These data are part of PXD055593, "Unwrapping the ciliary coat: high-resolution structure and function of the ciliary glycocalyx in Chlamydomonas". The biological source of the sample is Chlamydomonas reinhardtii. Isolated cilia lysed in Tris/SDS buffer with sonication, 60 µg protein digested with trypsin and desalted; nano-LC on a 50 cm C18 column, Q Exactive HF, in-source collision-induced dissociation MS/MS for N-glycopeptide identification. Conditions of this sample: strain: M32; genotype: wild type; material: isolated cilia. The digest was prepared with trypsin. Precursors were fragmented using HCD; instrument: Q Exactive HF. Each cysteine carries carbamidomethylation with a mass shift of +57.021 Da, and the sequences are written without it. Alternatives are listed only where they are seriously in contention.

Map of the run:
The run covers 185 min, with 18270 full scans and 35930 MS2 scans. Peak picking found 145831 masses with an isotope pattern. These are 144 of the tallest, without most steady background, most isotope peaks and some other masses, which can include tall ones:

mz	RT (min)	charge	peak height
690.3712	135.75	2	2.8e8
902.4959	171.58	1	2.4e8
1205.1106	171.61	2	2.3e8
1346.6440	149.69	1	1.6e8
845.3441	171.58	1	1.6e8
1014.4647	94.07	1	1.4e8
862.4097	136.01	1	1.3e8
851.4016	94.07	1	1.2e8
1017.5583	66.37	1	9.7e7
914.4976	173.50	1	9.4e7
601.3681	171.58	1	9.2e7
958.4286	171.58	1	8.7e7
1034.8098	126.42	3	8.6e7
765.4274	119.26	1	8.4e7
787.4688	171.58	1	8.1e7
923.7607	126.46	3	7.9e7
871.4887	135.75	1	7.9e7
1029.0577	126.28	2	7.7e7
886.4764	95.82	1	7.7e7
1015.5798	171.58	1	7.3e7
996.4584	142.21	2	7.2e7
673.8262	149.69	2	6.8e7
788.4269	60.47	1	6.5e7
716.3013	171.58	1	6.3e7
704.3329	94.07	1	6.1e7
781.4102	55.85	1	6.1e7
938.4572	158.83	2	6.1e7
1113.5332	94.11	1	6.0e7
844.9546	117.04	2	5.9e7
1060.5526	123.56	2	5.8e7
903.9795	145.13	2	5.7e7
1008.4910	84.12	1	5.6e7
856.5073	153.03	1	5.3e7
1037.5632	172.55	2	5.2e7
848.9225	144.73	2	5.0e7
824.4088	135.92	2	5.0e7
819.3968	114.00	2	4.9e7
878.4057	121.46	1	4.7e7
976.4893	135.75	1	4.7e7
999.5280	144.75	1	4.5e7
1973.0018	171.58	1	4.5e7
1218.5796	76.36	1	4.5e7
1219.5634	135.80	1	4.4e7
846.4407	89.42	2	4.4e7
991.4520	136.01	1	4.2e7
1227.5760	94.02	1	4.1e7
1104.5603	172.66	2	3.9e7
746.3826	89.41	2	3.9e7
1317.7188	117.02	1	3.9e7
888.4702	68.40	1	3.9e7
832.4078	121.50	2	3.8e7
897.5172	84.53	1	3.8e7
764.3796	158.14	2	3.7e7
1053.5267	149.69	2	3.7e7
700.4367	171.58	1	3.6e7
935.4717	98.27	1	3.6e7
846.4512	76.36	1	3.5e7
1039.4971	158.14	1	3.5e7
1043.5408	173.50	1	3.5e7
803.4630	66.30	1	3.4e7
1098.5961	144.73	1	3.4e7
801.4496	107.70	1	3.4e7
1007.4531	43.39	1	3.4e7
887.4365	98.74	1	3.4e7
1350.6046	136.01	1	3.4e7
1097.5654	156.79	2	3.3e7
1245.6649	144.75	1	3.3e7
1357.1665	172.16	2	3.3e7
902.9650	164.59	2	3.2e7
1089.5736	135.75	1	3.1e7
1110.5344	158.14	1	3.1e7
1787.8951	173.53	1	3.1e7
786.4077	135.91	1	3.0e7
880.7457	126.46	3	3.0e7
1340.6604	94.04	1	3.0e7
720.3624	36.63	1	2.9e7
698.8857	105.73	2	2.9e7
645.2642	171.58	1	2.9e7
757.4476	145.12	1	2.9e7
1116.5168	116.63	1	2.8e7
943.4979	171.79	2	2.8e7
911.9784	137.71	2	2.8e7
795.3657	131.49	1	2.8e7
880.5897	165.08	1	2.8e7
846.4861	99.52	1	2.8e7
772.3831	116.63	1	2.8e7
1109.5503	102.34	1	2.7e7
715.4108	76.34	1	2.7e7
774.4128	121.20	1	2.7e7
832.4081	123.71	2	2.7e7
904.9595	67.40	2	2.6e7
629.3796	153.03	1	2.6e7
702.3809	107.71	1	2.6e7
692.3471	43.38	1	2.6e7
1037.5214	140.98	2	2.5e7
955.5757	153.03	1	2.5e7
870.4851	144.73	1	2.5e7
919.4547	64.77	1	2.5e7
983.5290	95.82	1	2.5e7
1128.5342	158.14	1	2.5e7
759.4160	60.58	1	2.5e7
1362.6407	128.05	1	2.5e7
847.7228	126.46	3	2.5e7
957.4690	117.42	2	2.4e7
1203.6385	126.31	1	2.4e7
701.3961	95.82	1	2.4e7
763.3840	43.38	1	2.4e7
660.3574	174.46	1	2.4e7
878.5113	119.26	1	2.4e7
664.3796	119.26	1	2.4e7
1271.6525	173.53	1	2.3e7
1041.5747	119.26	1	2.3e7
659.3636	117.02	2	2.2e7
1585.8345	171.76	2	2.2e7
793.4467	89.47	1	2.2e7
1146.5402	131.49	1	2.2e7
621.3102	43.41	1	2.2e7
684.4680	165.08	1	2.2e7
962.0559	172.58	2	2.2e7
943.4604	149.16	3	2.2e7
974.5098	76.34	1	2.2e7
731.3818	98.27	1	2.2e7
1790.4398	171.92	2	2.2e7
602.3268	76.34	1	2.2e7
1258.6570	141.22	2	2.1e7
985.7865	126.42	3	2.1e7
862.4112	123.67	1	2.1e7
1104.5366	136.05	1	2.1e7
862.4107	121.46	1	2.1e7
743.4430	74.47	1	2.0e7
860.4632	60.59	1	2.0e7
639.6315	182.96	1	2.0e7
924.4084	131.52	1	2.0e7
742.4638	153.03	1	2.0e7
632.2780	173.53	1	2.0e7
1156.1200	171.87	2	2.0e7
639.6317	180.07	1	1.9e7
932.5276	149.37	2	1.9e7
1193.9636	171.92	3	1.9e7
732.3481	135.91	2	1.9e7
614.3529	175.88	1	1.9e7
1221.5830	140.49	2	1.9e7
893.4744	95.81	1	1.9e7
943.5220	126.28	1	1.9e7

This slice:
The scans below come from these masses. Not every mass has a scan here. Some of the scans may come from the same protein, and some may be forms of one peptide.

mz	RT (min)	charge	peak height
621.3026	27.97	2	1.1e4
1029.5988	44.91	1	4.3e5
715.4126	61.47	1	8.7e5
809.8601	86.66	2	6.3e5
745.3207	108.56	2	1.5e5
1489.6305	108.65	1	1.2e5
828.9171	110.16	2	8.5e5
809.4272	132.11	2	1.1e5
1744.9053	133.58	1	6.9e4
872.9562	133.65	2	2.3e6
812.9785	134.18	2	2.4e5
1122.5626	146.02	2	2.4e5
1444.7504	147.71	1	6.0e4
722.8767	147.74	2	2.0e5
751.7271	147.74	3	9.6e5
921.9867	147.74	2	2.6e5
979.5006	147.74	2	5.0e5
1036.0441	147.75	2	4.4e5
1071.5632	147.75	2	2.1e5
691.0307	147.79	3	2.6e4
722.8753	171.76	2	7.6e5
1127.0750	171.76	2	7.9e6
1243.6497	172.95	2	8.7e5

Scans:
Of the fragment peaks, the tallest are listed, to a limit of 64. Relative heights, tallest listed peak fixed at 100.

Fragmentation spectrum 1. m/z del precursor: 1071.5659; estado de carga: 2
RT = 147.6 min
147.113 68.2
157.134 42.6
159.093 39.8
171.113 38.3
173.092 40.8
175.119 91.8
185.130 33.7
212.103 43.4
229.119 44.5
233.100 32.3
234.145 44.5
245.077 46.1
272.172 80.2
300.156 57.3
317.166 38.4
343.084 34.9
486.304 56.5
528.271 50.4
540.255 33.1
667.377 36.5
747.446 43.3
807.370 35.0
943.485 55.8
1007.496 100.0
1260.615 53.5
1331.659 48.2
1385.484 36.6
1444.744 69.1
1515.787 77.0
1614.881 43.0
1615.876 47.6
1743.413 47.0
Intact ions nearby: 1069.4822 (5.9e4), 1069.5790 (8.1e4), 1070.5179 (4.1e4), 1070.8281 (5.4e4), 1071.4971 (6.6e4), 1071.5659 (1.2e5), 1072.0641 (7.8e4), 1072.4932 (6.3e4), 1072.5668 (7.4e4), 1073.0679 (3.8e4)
First choice: ALDEVVALASSHSDATLSSLR (fairly confident, 90%)
Protein: Flagellar radial spoke protein 2 (RSP2, Q6UBQ3)
Assignments:
  175.119 y1
  747.446 y7
  1260.615 y12
  1331.659 y13
  1444.744 y14
  1515.787 y15
  185.130 b2
  300.156 b3
  528.271 b5
  157.134 a2

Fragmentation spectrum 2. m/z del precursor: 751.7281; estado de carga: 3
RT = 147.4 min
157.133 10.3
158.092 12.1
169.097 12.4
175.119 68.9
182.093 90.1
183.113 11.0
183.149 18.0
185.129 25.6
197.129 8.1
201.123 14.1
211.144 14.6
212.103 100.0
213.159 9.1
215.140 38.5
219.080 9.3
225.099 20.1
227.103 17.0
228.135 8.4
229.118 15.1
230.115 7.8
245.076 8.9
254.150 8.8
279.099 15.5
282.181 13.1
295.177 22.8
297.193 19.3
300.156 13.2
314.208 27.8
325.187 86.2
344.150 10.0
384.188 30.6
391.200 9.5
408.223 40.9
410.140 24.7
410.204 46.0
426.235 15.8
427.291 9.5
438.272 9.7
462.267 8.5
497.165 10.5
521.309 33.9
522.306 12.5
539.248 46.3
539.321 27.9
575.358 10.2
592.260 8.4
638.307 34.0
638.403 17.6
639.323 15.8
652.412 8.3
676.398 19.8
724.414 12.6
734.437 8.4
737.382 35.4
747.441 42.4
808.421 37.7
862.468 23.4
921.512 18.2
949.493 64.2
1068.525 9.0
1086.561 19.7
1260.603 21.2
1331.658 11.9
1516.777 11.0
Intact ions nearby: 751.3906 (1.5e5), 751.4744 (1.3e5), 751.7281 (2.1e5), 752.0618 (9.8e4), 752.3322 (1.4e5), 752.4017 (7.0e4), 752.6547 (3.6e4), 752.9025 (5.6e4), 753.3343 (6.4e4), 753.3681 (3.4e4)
Relative to scan 1, the neutral mass is about 111.05 Da heavier. Shared peaks include scan 1's y1, y7, y12 and y13.
First choice: (pyro)-QALDEVVALASSHSDATLSSLR (fairly confident, 90%)
Protein: Flagellar radial spoke protein 2 (RSP2, Q6UBQ3)
Assignments:
  175.119 y1
  462.267 y4
  575.358 y5
  676.398 y6
  747.441 y7
  862.468 y8
  949.493 y9
  1086.561 y10
  1260.603 y12
  1331.658 y13
  158.092 y1-NH3
  1068.525 y10-H2O
  300.156 int ALD

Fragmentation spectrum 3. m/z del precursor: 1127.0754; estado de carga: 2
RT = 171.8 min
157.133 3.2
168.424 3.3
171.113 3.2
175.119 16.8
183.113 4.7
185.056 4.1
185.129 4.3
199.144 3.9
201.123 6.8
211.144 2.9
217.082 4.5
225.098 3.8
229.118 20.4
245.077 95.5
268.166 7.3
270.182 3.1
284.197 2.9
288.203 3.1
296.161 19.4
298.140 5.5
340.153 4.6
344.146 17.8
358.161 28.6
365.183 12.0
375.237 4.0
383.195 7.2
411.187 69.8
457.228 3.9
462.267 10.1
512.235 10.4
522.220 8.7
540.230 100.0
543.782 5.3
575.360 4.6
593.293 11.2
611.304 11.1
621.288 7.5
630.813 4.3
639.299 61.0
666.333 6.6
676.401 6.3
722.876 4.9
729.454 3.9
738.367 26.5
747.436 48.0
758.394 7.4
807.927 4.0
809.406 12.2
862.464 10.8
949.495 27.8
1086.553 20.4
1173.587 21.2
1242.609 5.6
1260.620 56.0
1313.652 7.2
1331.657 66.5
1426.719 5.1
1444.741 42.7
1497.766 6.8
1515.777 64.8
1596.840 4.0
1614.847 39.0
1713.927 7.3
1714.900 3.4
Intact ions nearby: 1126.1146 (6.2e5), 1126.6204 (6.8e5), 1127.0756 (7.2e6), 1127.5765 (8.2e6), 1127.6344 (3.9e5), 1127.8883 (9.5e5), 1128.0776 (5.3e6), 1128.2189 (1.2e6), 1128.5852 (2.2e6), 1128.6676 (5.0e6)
Same neutral mass as scan 2, at another charge, but 24 min later. The peaks in common include scan 2's y4, y6, y7, y8, y9, y10, y12 and y13.
First choice: (pyro)-QALDEVVALASSHSDATLSSLR (confident, 99%)
Protein: Flagellar radial spoke protein 2 (RSP2, Q6UBQ3)
Assignments:
  175.119 y1
  288.203 y2
  375.237 y3
  462.267 y4
  676.401 y6
  747.436 y7
  862.464 y8
  949.495 y9
  1086.553 y10
  1173.587 y11
  1260.620 y12
  630.813 y12 2+
  1331.657 y13
  666.333 y13 2+
  1444.741 y14
  722.876 y14 2+
  1515.777 y15
  758.394 y15 2+
  1614.847 y16
  807.927 y16 2+
  1713.927 y17
  296.161 b3
  411.187 b4
  540.230 b5
  639.299 b6
  738.367 b7
  809.406 b8
  1242.609 y12-H2O
  1313.652 y13-H2O
  1426.719 y14-H2O
  1497.766 y15-H2O
  1596.840 y16-H2O
  522.220 b5-H2O
  621.288 b6-H2O
  268.166 a3
  383.195 a4
  512.235 a5
  611.304 a6
  157.133 int AL-CO
  171.113 int VA
  183.113 int LS-H2O
  185.129 int AL
  199.144 int VV
  201.123 int LS
  217.082 int DE-CO
  225.098 int SH
  229.118 int LD
  245.077 int DE
  270.182 int VVA
  284.197 int VAL
  340.153 int LDE-H2O
  344.146 int DEV
  358.161 int LDE
  457.228 int LDEV

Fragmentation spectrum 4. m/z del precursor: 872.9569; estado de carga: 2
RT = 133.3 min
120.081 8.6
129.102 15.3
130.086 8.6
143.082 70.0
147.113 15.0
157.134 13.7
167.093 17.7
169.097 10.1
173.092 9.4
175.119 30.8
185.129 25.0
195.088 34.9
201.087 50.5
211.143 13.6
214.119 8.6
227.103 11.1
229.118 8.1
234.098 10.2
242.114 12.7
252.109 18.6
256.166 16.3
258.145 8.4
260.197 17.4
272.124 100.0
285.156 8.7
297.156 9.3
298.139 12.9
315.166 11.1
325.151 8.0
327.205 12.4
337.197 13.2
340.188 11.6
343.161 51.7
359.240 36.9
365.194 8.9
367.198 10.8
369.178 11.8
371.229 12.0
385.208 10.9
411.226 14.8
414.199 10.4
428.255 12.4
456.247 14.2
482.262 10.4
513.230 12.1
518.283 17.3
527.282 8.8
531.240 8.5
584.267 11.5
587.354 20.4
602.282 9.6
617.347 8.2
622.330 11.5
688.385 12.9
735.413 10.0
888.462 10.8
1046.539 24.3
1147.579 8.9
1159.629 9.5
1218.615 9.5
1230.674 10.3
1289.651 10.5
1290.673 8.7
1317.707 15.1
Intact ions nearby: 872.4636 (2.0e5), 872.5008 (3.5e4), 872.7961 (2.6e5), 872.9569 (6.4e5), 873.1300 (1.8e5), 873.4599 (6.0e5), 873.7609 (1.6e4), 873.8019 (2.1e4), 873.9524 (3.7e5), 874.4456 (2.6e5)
First choice: AAEALAATSAAEAVEELK (confident, 99%)
Protein: Flagellar radial spoke protein 2 (RSP2, Q6UBQ3)
Assignments:
  147.113 y1
  260.197 y2
  518.283 y4
  617.347 y5
  688.385 y6
  888.462 y8
  1046.539 y10
  1147.579 y11
  1218.615 y12
  1289.651 y13
  143.082 b2
  272.124 b3
  343.161 b4
  456.247 b5
  527.282 b6
  129.102 y1-H2O
  130.086 y1-NH3
  371.229 y3-H2O
  325.151 b4-H2O
  315.166 a4
  256.166 int ALA
  327.205 int ALAA
  385.208 int AEAL
Probably mixed in: HGGLSVALPGSGAGHSALGSTVDLDALR (3+), giving y1 175.119, b2 195.088, b3 252.109, y3 359.240, b4 365.194, y5 587.354, b7 622.330, b8 735.413, y11 1159.629, y12 1230.674, y13 1317.707

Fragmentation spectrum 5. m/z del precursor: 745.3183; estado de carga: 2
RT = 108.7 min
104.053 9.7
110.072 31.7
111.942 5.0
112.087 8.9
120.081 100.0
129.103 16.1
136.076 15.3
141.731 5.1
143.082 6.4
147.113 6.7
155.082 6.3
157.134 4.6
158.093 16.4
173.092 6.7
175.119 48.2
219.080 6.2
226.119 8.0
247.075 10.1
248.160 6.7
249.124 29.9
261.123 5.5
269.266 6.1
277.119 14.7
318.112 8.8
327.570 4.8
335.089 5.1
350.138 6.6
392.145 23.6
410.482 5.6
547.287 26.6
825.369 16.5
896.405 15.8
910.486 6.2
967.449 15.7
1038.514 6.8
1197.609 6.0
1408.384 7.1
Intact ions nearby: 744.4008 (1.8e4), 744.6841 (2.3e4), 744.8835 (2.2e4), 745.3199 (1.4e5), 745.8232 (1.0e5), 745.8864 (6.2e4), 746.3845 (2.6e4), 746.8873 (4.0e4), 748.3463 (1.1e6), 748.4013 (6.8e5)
First choice: FEDMAAYDATAER (confident, 99%)
Protein: Flagellar radial spoke protein 2 (RSP2, Q6UBQ3)
Assignments:
  175.119 y1
  547.287 y5
  825.369 y7
  896.405 y8
  967.449 y9
  277.119 b2
  392.145 b3
  158.093 y1-NH3
  249.124 a2
  143.082 int AA
  155.082 int AT-H2O
  173.092 int AT
  219.080 int DM-CO
  247.075 int DM
  318.112 int DMA
  350.138 int AYD
  104.053 imm. M
  112.087 imm. R-NH3
  120.081 imm. F
  136.076 imm. Y

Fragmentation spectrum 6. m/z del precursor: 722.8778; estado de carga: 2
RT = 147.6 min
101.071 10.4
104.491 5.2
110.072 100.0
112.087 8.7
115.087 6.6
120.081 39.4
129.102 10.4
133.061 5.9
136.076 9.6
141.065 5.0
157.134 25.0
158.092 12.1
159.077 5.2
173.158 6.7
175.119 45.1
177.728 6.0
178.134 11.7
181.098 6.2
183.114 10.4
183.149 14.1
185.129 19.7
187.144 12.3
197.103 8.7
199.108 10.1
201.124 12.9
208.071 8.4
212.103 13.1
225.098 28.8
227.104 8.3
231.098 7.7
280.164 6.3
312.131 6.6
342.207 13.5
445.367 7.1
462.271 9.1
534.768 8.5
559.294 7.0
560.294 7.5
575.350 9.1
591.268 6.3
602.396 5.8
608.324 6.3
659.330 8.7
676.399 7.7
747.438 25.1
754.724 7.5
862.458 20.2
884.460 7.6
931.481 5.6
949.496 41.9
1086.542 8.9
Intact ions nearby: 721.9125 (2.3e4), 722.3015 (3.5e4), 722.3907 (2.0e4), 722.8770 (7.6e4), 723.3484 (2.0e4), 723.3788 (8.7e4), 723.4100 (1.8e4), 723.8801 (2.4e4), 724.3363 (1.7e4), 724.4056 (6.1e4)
Compared with scan 3, this peptide measures about 808.40 Da lighter. Recurring here: that scan's y1, y4, y6, y7, y8, y9 and y10.
First choice: LASSHSDATLSSLR (confident, 99%)
Protein: Flagellar radial spoke protein 2 (RSP2, Q6UBQ3)
Assignments:
  175.119 y1
  462.271 y4
  575.350 y5
  676.399 y6
  747.438 y7
  862.458 y8
  949.496 y9
  1086.542 y10
  185.129 b2
  158.092 y1-NH3
  931.481 y9-H2O
  157.134 a2
  141.065 int AS-H2O
  159.077 int AS
  183.114 int LS-H2O
  197.103 int SH-CO
  201.124 int LS
  225.098 int SH
  312.131 int SSH
  110.072 imm. H
  112.087 imm. R-NH3

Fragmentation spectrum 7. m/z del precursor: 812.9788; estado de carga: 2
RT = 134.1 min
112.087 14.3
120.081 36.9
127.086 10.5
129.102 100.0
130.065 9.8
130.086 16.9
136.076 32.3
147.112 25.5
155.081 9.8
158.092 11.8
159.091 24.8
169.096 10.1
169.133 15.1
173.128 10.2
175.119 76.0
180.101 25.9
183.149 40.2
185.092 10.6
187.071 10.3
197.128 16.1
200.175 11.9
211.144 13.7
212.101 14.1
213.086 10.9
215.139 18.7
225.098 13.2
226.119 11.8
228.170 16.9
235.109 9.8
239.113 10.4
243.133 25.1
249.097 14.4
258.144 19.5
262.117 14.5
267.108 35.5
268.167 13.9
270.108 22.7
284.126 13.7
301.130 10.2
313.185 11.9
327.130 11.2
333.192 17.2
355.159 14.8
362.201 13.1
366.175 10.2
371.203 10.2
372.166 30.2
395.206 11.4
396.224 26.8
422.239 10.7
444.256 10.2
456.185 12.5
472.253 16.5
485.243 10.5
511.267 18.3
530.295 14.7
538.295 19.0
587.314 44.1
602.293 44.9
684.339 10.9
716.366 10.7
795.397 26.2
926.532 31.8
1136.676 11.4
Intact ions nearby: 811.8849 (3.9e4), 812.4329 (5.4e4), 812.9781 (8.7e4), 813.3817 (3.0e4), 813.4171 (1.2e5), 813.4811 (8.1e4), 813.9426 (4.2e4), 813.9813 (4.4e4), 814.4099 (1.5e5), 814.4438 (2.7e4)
First choice: KVFNPIPGLQAAIEK (fairly confident, 90%)
Protein: Flagellar radial spoke protein 2 (RSP2, Q6UBQ3)
Assignments:
  147.112 y1
  926.532 y9
  1136.676 y11
  228.170 b2
  129.102 y1-H2O
  130.086 y1-NH3
  258.144 y2-H2O
  211.144 b2-NH3
  472.253 b4-NH3
  200.175 a2
  120.081 imm. F

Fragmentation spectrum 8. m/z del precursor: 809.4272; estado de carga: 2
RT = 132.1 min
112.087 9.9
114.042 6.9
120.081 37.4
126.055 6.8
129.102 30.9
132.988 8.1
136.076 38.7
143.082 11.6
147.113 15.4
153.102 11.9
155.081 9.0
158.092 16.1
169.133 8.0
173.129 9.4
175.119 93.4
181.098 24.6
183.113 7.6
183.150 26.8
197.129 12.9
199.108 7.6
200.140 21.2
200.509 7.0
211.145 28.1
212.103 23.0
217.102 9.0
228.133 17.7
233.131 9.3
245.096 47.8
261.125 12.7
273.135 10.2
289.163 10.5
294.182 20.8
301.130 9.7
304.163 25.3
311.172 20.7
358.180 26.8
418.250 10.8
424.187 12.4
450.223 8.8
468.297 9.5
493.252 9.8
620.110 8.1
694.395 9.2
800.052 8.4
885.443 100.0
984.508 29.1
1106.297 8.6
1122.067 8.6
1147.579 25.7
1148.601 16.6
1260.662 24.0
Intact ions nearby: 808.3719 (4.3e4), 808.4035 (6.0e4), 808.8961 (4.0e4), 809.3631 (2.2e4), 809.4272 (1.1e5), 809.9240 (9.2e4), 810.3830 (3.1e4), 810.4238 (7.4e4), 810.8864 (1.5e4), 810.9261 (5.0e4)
First choice: LPM(ox)LYVPNVAAEER (confident, 99%)
Protein: Flagellar radial spoke protein 2 (RSP2, Q6UBQ3)
Assignments:
  175.119 y1
  304.163 y2
  885.443 y8
  984.508 y9
  1147.579 y10
  1260.662 y11
  211.145 b2
  358.180 b3
  158.092 y1-NH3
  294.182 b3-CH4SO
  183.150 a2
  143.082 int AA
  169.133 int VP-CO
  197.129 int VP
  212.103 int PN
  217.102 int PM(ox)-CO
  245.096 int PM(ox)
  311.172 int VPN
  112.087 imm. R-NH3
  136.076 imm. Y

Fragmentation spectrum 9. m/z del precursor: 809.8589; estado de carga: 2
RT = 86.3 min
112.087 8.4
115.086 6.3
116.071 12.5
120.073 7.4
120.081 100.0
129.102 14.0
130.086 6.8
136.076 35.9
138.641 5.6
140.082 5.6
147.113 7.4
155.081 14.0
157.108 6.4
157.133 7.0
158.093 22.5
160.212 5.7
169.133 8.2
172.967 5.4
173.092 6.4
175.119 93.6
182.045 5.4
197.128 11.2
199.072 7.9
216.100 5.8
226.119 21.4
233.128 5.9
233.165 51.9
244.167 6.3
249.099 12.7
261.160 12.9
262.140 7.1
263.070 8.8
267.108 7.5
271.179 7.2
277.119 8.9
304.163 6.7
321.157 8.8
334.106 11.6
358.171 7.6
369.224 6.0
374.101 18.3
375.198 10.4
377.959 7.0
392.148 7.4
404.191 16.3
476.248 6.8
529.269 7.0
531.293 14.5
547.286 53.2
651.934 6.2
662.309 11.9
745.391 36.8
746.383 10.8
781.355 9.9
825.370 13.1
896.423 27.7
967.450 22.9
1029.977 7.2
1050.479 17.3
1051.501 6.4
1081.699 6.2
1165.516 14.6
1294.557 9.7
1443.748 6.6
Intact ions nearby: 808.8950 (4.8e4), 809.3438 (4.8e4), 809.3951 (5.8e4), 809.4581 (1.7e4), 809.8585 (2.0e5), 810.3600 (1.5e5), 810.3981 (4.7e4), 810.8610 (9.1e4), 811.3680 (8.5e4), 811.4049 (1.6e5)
Compared with scan 5, the neutral mass is about 129.08 Da heavier. Shared peaks include scan 5's y1, y5, y7, y8 and y9.
First choice: LFEDM(ox)AAYDATAER (confident, 99%)
Protein: Flagellar radial spoke protein 2 (RSP2, Q6UBQ3)
Assignments:
  175.119 y1
  304.163 y2
  375.198 y3
  476.248 y4
  547.286 y5
  662.309 y6
  825.370 y7
  896.423 y8
  967.450 y9
  261.160 b2
  157.108 y1-H2O
  158.093 y1-NH3
  358.171 y3-NH3
  529.269 y5-H2O
  404.191 y7-H2O 2+
  1050.479 y10-CH4SO
  1165.516 y11-CH4SO
  1294.557 y12-CH4SO
  233.165 a2
  155.081 int AT-H2O
  173.092 int AT
  263.070 int DM(ox)
  277.119 int FE
  334.106 int DM(ox)A
  392.148 int FED
  112.087 imm. R-NH3
  120.081 imm. F
  136.076 imm. Y

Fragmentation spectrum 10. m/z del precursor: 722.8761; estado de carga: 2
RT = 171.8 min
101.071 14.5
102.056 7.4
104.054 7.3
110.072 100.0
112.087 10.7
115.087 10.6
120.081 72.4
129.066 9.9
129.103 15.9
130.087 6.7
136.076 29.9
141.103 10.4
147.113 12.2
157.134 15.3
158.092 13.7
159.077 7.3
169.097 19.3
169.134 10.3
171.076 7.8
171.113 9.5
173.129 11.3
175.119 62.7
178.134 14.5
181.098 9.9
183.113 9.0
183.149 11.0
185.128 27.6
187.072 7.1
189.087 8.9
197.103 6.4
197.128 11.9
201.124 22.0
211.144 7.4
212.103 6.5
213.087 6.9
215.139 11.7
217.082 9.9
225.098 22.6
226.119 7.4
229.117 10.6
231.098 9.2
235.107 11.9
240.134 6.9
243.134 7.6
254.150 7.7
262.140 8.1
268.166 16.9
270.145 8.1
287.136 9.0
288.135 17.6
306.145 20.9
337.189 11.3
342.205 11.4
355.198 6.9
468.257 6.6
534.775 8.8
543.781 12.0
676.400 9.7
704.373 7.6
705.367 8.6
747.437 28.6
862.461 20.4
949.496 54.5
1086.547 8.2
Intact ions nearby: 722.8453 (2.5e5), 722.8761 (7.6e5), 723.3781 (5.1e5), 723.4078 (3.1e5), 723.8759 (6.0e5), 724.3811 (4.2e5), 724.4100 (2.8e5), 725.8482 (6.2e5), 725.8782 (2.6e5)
The same precursor as scan 6, but 24 min later. Recurring here: that scan's b2, y1, y6, y7, y8, y9 and y10.
First choice: LASSHSDATLSSLR (confident, 99%)
Protein: Flagellar radial spoke protein 2 (RSP2, Q6UBQ3)
Assignments:
  175.119 y1
  676.400 y6
  747.437 y7
  862.461 y8
  949.496 y9
  1086.547 y10
  543.781 y10 2+
  185.128 b2
  158.092 y1-NH3
  534.775 y10-H2O 2+
  254.150 b3-H2O
  157.134 a2
  110.072 imm. H
  112.087 imm. R-NH3

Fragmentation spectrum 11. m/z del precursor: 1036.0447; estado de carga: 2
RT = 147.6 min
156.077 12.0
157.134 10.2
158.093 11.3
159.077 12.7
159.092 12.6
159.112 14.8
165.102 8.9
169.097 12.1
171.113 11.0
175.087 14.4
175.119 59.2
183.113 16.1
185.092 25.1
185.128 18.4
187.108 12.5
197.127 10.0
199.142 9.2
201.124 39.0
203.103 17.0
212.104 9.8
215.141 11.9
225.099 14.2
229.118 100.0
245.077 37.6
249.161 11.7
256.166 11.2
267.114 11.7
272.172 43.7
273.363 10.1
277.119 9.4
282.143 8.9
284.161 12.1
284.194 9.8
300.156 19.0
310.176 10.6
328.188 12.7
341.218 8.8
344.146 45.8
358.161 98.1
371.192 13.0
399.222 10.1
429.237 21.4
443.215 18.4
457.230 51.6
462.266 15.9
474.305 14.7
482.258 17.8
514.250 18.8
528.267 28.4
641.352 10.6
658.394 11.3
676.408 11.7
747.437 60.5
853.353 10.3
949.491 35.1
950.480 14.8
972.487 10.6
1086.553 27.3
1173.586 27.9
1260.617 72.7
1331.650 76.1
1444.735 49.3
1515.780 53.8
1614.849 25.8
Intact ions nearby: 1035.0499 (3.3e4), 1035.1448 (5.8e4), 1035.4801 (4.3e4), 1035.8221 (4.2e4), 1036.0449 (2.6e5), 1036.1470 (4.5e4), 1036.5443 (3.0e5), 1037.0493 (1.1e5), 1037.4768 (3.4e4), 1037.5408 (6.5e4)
Against scan 1, this peptide measures about 71.04 Da lighter. The two peak together, so the shorter may have broken off the longer in the ion source. Recurring here: scan 1's y1, y7, y12, y13, y14 and y15. Moved by the same mass: that scan's b3 to 229.118 (b2 here), b5 to 457.230 (b4 here).
First choice: LDEVVALASSHSDATLSSLR (confident, 99%)
Protein: Flagellar radial spoke protein 2 (RSP2, Q6UBQ3)
Assignments:
  175.119 y1
  462.266 y4
  676.408 y6
  747.437 y7
  949.491 y9
  1086.553 y10
  1173.586 y11
  1260.617 y12
  1331.650 y13
  1444.735 y14
  1515.780 y15
  1614.849 y16
  229.118 b2
  358.161 b3
  457.230 b4
  158.093 y1-NH3
  658.394 y6-H2O
  201.124 a2
  429.237 a4
  157.134 int AL-CO
  159.077 int AS
  171.113 int VA
  185.128 int AL
  197.127 int TL-H2O
  199.142 int VV
  215.141 int TL
  225.099 int SH
  245.077 int DE
  256.166 int ALA
  310.176 int EVV-H2O
  328.188 int EVV
  344.146 int DEV
  399.222 int EVVA
  443.215 int DEVV

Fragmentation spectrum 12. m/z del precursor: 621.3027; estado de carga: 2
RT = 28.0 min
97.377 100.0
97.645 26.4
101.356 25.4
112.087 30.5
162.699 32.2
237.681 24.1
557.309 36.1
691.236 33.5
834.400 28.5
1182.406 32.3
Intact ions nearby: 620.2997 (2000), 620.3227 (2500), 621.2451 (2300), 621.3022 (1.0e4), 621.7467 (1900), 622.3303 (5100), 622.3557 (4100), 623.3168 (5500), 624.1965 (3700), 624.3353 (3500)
First choice: (pyro)-QQRCEEPRR (tentative, 60%)
Protein: AP2/ERF domain-containing protein (CHLRE_08g383000v5, A0A2K3DI67), if the peptide is right
Assignments:
  557.309 y4
  112.087 imm. R-NH3

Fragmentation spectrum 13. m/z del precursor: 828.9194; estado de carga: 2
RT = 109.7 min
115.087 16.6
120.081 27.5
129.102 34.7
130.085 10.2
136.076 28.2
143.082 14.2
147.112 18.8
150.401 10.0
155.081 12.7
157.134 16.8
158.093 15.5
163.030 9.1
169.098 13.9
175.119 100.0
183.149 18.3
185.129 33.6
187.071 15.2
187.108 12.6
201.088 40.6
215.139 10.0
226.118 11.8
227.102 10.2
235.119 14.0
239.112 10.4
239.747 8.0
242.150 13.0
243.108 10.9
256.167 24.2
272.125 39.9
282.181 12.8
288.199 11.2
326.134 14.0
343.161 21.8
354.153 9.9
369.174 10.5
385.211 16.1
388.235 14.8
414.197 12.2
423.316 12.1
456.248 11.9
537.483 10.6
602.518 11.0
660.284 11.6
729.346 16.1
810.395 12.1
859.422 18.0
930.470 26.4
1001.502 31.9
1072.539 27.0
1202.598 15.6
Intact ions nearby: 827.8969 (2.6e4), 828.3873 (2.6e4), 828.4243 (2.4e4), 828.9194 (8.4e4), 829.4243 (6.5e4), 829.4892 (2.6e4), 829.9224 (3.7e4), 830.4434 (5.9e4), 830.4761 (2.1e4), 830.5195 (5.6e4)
First choice: LAAEAEAAAAAEAEAAAR (confident, 99%)
Protein: Flagellar radial spoke protein 2 (RSP2, Q6UBQ3)
Assignments:
  175.119 y1
  388.235 y4
  859.422 y9
  930.470 y10
  1001.502 y11
  1072.539 y12
  185.129 b2
  256.167 b3
  385.211 b4
  456.248 b5
  158.093 y1-NH3
  157.134 a2
  272.125 int AAE
  343.161 int AAEA

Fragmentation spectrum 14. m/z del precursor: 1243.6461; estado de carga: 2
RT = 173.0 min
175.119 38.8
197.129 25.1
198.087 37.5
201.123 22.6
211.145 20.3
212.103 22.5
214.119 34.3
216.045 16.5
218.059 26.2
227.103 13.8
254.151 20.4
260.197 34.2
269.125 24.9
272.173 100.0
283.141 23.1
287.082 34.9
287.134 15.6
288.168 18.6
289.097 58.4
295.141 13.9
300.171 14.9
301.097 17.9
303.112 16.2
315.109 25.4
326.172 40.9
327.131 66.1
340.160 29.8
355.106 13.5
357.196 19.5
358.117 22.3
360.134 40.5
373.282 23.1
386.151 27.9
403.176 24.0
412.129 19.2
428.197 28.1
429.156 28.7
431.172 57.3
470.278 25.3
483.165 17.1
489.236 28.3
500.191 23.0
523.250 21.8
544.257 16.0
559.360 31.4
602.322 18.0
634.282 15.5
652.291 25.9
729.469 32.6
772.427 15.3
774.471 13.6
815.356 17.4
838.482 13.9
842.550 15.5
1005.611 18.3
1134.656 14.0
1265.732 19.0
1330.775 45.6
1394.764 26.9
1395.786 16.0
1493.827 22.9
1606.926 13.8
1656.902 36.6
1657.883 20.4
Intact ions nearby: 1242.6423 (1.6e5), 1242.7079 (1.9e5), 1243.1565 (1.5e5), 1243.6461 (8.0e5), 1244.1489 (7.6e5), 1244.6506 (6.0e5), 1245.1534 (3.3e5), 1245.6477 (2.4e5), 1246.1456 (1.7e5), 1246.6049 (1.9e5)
First choice: GCAAAISAQPNDPVEYLGLWLLK (confident, 99%)
Protein: Flagellar radial spoke protein 2 (RSP2, Q6UBQ3)
Assignments:
  260.197 y2
  373.282 y3
  559.360 y4
  729.469 y6
  842.550 y7
  1005.611 y8
  1134.656 y9
  1330.775 y11
  1656.902 y14
  218.059 b2
  289.097 b3
  360.134 b4
  431.172 b5
  544.257 b6
  403.176 a5
  214.119 int AAA
  269.125 int SAQ-H2O
  287.134 int SAQ
  303.112 int CAA
  326.172 int PVE
  327.131 int PND
  340.160 int QPN
  357.196 int GLW
  470.278 int LGLW
  489.236 int PVEY
  523.250 int PNDPV
  602.322 int PVEYL
  652.291 int PNDPVE

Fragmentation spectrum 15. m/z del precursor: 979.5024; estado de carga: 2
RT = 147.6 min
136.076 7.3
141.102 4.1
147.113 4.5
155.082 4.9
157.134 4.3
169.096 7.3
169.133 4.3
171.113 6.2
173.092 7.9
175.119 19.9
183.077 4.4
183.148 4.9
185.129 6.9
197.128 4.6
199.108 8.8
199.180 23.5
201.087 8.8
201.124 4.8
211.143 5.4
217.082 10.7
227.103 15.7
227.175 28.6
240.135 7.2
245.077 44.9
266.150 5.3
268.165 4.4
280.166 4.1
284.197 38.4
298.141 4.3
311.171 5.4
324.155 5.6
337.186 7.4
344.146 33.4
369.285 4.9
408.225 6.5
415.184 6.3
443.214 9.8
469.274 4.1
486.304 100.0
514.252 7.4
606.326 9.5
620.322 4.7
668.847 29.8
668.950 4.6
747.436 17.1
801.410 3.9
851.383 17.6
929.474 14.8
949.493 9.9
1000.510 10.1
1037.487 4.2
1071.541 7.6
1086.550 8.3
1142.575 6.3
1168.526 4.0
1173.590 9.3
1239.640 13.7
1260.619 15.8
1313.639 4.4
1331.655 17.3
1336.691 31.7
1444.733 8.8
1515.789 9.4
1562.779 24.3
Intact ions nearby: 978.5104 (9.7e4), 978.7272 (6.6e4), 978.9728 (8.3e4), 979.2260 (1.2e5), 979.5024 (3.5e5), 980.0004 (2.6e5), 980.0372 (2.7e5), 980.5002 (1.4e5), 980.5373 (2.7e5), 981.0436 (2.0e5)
Relative to scan 11, the neutral mass is about 113.08 Da lighter. The two peak together, so the shorter may have broken off the longer in the ion source. Recurring here: scan 11's y7, y9, y10, y11, y12, y13, y14 and y15. Shifted by that mass: that scan's b3 to 245.077 (b2 here), b4 to 344.146 (b3 here).
First choice: DEVVALASSHSDATLSSLR (confident, 99%)
Protein: Flagellar radial spoke protein 2 (RSP2, Q6UBQ3)
Assignments:
  175.119 y1
  747.436 y7
  949.493 y9
  1086.550 y10
  1173.590 y11
  1260.619 y12
  1331.655 y13
  1444.733 y14
  1515.789 y15
  245.077 b2
  344.146 b3
  443.214 b4
  514.252 b5
  1313.639 y13-H2O
  217.082 a2
  284.197 int VAL

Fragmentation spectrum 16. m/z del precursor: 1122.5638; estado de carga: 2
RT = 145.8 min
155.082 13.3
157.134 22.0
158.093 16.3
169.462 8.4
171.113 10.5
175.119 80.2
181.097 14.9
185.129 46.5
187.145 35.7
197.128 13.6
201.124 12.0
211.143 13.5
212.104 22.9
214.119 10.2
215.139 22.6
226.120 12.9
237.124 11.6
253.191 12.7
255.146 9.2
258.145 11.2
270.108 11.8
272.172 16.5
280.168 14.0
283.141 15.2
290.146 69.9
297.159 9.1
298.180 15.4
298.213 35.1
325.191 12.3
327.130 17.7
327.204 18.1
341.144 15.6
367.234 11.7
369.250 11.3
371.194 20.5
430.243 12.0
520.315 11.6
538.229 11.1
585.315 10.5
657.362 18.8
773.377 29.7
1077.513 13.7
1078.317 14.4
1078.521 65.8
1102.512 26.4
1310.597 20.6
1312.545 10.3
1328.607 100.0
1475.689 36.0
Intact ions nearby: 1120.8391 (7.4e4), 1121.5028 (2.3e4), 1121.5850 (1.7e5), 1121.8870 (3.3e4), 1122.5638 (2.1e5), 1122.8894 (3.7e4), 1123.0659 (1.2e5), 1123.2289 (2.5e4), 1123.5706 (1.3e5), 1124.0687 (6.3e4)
First choice: ALLAADTLFPEGSGQPLSADDR (fairly confident, 90%)
Protein: Flagellar radial spoke protein 2 (RSP2, Q6UBQ3)
Assignments:
  175.119 y1
  290.146 y2
  773.377 y7
  1102.512 y11
  1328.607 y13
  1475.689 y14
  185.129 b2
  298.213 b3
  369.250 b4
  158.093 y1-NH3
  1310.597 y13-H2O
  1078.521 y21-NH3 2+
  157.134 a2
  187.145 int TL-CO
  197.128 int TL-H2O
  201.124 int LS
  211.143 int PL
  215.139 int TL
  226.120 int QP
  283.141 int GQP
  371.194 int LAAD

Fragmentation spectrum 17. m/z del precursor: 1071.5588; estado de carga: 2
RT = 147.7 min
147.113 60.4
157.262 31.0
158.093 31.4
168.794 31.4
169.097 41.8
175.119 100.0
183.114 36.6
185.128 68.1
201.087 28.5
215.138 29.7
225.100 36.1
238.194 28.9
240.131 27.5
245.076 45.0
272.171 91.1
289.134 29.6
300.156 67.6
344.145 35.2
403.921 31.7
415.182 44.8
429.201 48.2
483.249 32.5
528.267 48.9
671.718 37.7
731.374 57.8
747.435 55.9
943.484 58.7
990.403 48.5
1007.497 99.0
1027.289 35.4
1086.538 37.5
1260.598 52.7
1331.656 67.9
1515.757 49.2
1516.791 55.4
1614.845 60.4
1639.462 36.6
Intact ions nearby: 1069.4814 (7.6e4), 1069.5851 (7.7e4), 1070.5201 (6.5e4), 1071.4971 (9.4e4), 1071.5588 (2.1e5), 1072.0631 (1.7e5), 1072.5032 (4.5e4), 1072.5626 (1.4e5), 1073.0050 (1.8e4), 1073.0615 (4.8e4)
Same precursor as scan 1 and at about the same time. Shared peaks include scan 1's b2, b3, b5, y1, y7 and y13.
First choice: ALDEVVALASSHSDATLSSLR (confident, 99%)
Protein: Flagellar radial spoke protein 2 (RSP2, Q6UBQ3)
Assignments:
  175.119 y1
  747.435 y7
  1331.656 y13
  1614.845 y16
  185.128 b2
  300.156 b3
  429.201 b4
  528.267 b5
  158.093 y1-NH3
  344.145 int DEV

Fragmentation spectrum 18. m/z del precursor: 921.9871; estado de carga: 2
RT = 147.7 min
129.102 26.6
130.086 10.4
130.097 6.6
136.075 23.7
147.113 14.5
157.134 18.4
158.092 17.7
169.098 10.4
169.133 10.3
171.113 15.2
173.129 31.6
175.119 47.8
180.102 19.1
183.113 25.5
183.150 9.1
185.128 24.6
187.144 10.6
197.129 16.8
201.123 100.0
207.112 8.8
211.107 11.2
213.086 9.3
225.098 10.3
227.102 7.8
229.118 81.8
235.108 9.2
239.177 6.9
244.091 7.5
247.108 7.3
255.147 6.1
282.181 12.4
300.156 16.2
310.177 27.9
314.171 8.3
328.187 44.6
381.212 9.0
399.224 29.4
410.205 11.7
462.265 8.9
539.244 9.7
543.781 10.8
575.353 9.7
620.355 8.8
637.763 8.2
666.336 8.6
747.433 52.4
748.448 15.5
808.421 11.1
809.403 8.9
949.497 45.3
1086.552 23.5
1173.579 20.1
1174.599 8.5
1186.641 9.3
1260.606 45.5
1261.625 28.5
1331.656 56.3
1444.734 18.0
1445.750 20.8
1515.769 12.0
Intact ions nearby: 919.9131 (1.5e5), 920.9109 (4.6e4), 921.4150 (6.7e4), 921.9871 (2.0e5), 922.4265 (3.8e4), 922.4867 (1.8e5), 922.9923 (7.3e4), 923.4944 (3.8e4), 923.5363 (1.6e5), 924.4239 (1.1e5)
Relative to scan 15, this peptide measures about 115.03 Da lighter. The two peak together, so the shorter may have broken off the longer in the ion source. Shared peaks include that scan's y7, y9, y10, y11, y12, y13, y14 and y15. Moved by the same mass: scan 15's b3 to 229.118 (b2 here), b4 to 328.187 (b3 here), b5 to 399.224 (b4 here).
First choice: EVVALASSHSDATLSSLR (confident, 99%)
Protein: Flagellar radial spoke protein 2 (RSP2, Q6UBQ3)
Assignments:
  175.119 y1
  462.265 y4
  575.353 y5
  747.433 y7
  949.497 y9
  1086.552 y10
  543.781 y10 2+
  1173.579 y11
  1260.606 y12
  1331.656 y13
  666.336 y13 2+
  1444.734 y14
  1515.769 y15
  229.118 b2
  328.187 b3
  399.224 b4
  158.092 y1-NH3
  211.107 b2-H2O
  310.177 b3-H2O
  381.212 b4-H2O
  201.123 a2
  157.134 int AL-CO
  171.113 int VA
  185.128 int AL
  225.098 int SH
  1445.750 y14 isotope

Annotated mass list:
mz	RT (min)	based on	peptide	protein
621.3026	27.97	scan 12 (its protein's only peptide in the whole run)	(pyro)-QQRCEEPRR (uncertain)	AP2/ERF domain-containing protein (A0A2K3DI67), if the peptide is right (rests on one peptide)
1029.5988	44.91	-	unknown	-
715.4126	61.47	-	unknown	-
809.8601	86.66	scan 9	LFEDM(ox)AAYDATAER	RSP2
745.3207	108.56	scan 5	FEDMAAYDATAER	RSP2
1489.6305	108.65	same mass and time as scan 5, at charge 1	FEDMAAYDATAER	RSP2
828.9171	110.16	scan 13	LAAEAEAAAAAEAEAAAR	RSP2
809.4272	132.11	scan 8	LPM(ox)LYVPNVAAEER	RSP2
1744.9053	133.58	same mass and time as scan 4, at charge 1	AAEALAATSAAEAVEELK	RSP2
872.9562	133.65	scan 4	AAEALAATSAAEAVEELK	RSP2
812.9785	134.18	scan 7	KVFNPIPGLQAAIEK	RSP2
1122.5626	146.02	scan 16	ALLAADTLFPEGSGQPLSADDR	RSP2
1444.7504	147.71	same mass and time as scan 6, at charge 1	LASSHSDATLSSLR	RSP2
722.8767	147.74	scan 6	LASSHSDATLSSLR	RSP2
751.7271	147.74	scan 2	(pyro)-QALDEVVALASSHSDATLSSLR	RSP2
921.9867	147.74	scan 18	EVVALASSHSDATLSSLR	RSP2
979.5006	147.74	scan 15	DEVVALASSHSDATLSSLR	RSP2
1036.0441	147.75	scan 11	LDEVVALASSHSDATLSSLR	RSP2
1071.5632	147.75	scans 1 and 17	ALDEVVALASSHSDATLSSLR	RSP2
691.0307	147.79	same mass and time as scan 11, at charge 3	LDEVVALASSHSDATLSSLR	RSP2
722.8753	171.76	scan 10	LASSHSDATLSSLR	RSP2
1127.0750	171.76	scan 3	(pyro)-QALDEVVALASSHSDATLSSLR	RSP2
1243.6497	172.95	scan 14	GCAAAISAQPNDPVEYLGLWLLK	RSP2

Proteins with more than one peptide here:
- Scans 1, 2, 3, 4, 5, 6, 7, 8, 9, 10, 11, 13, 14, 15, 16, 17 and 18: 14 peptides of Flagellar radial spoke protein 2 (RSP2, Q6UBQ3). These scans cover residues 24-46, 247-260, 288-309, 330-347, 425-439, 463-484, 525-538 and 627-644 of its 738 residues.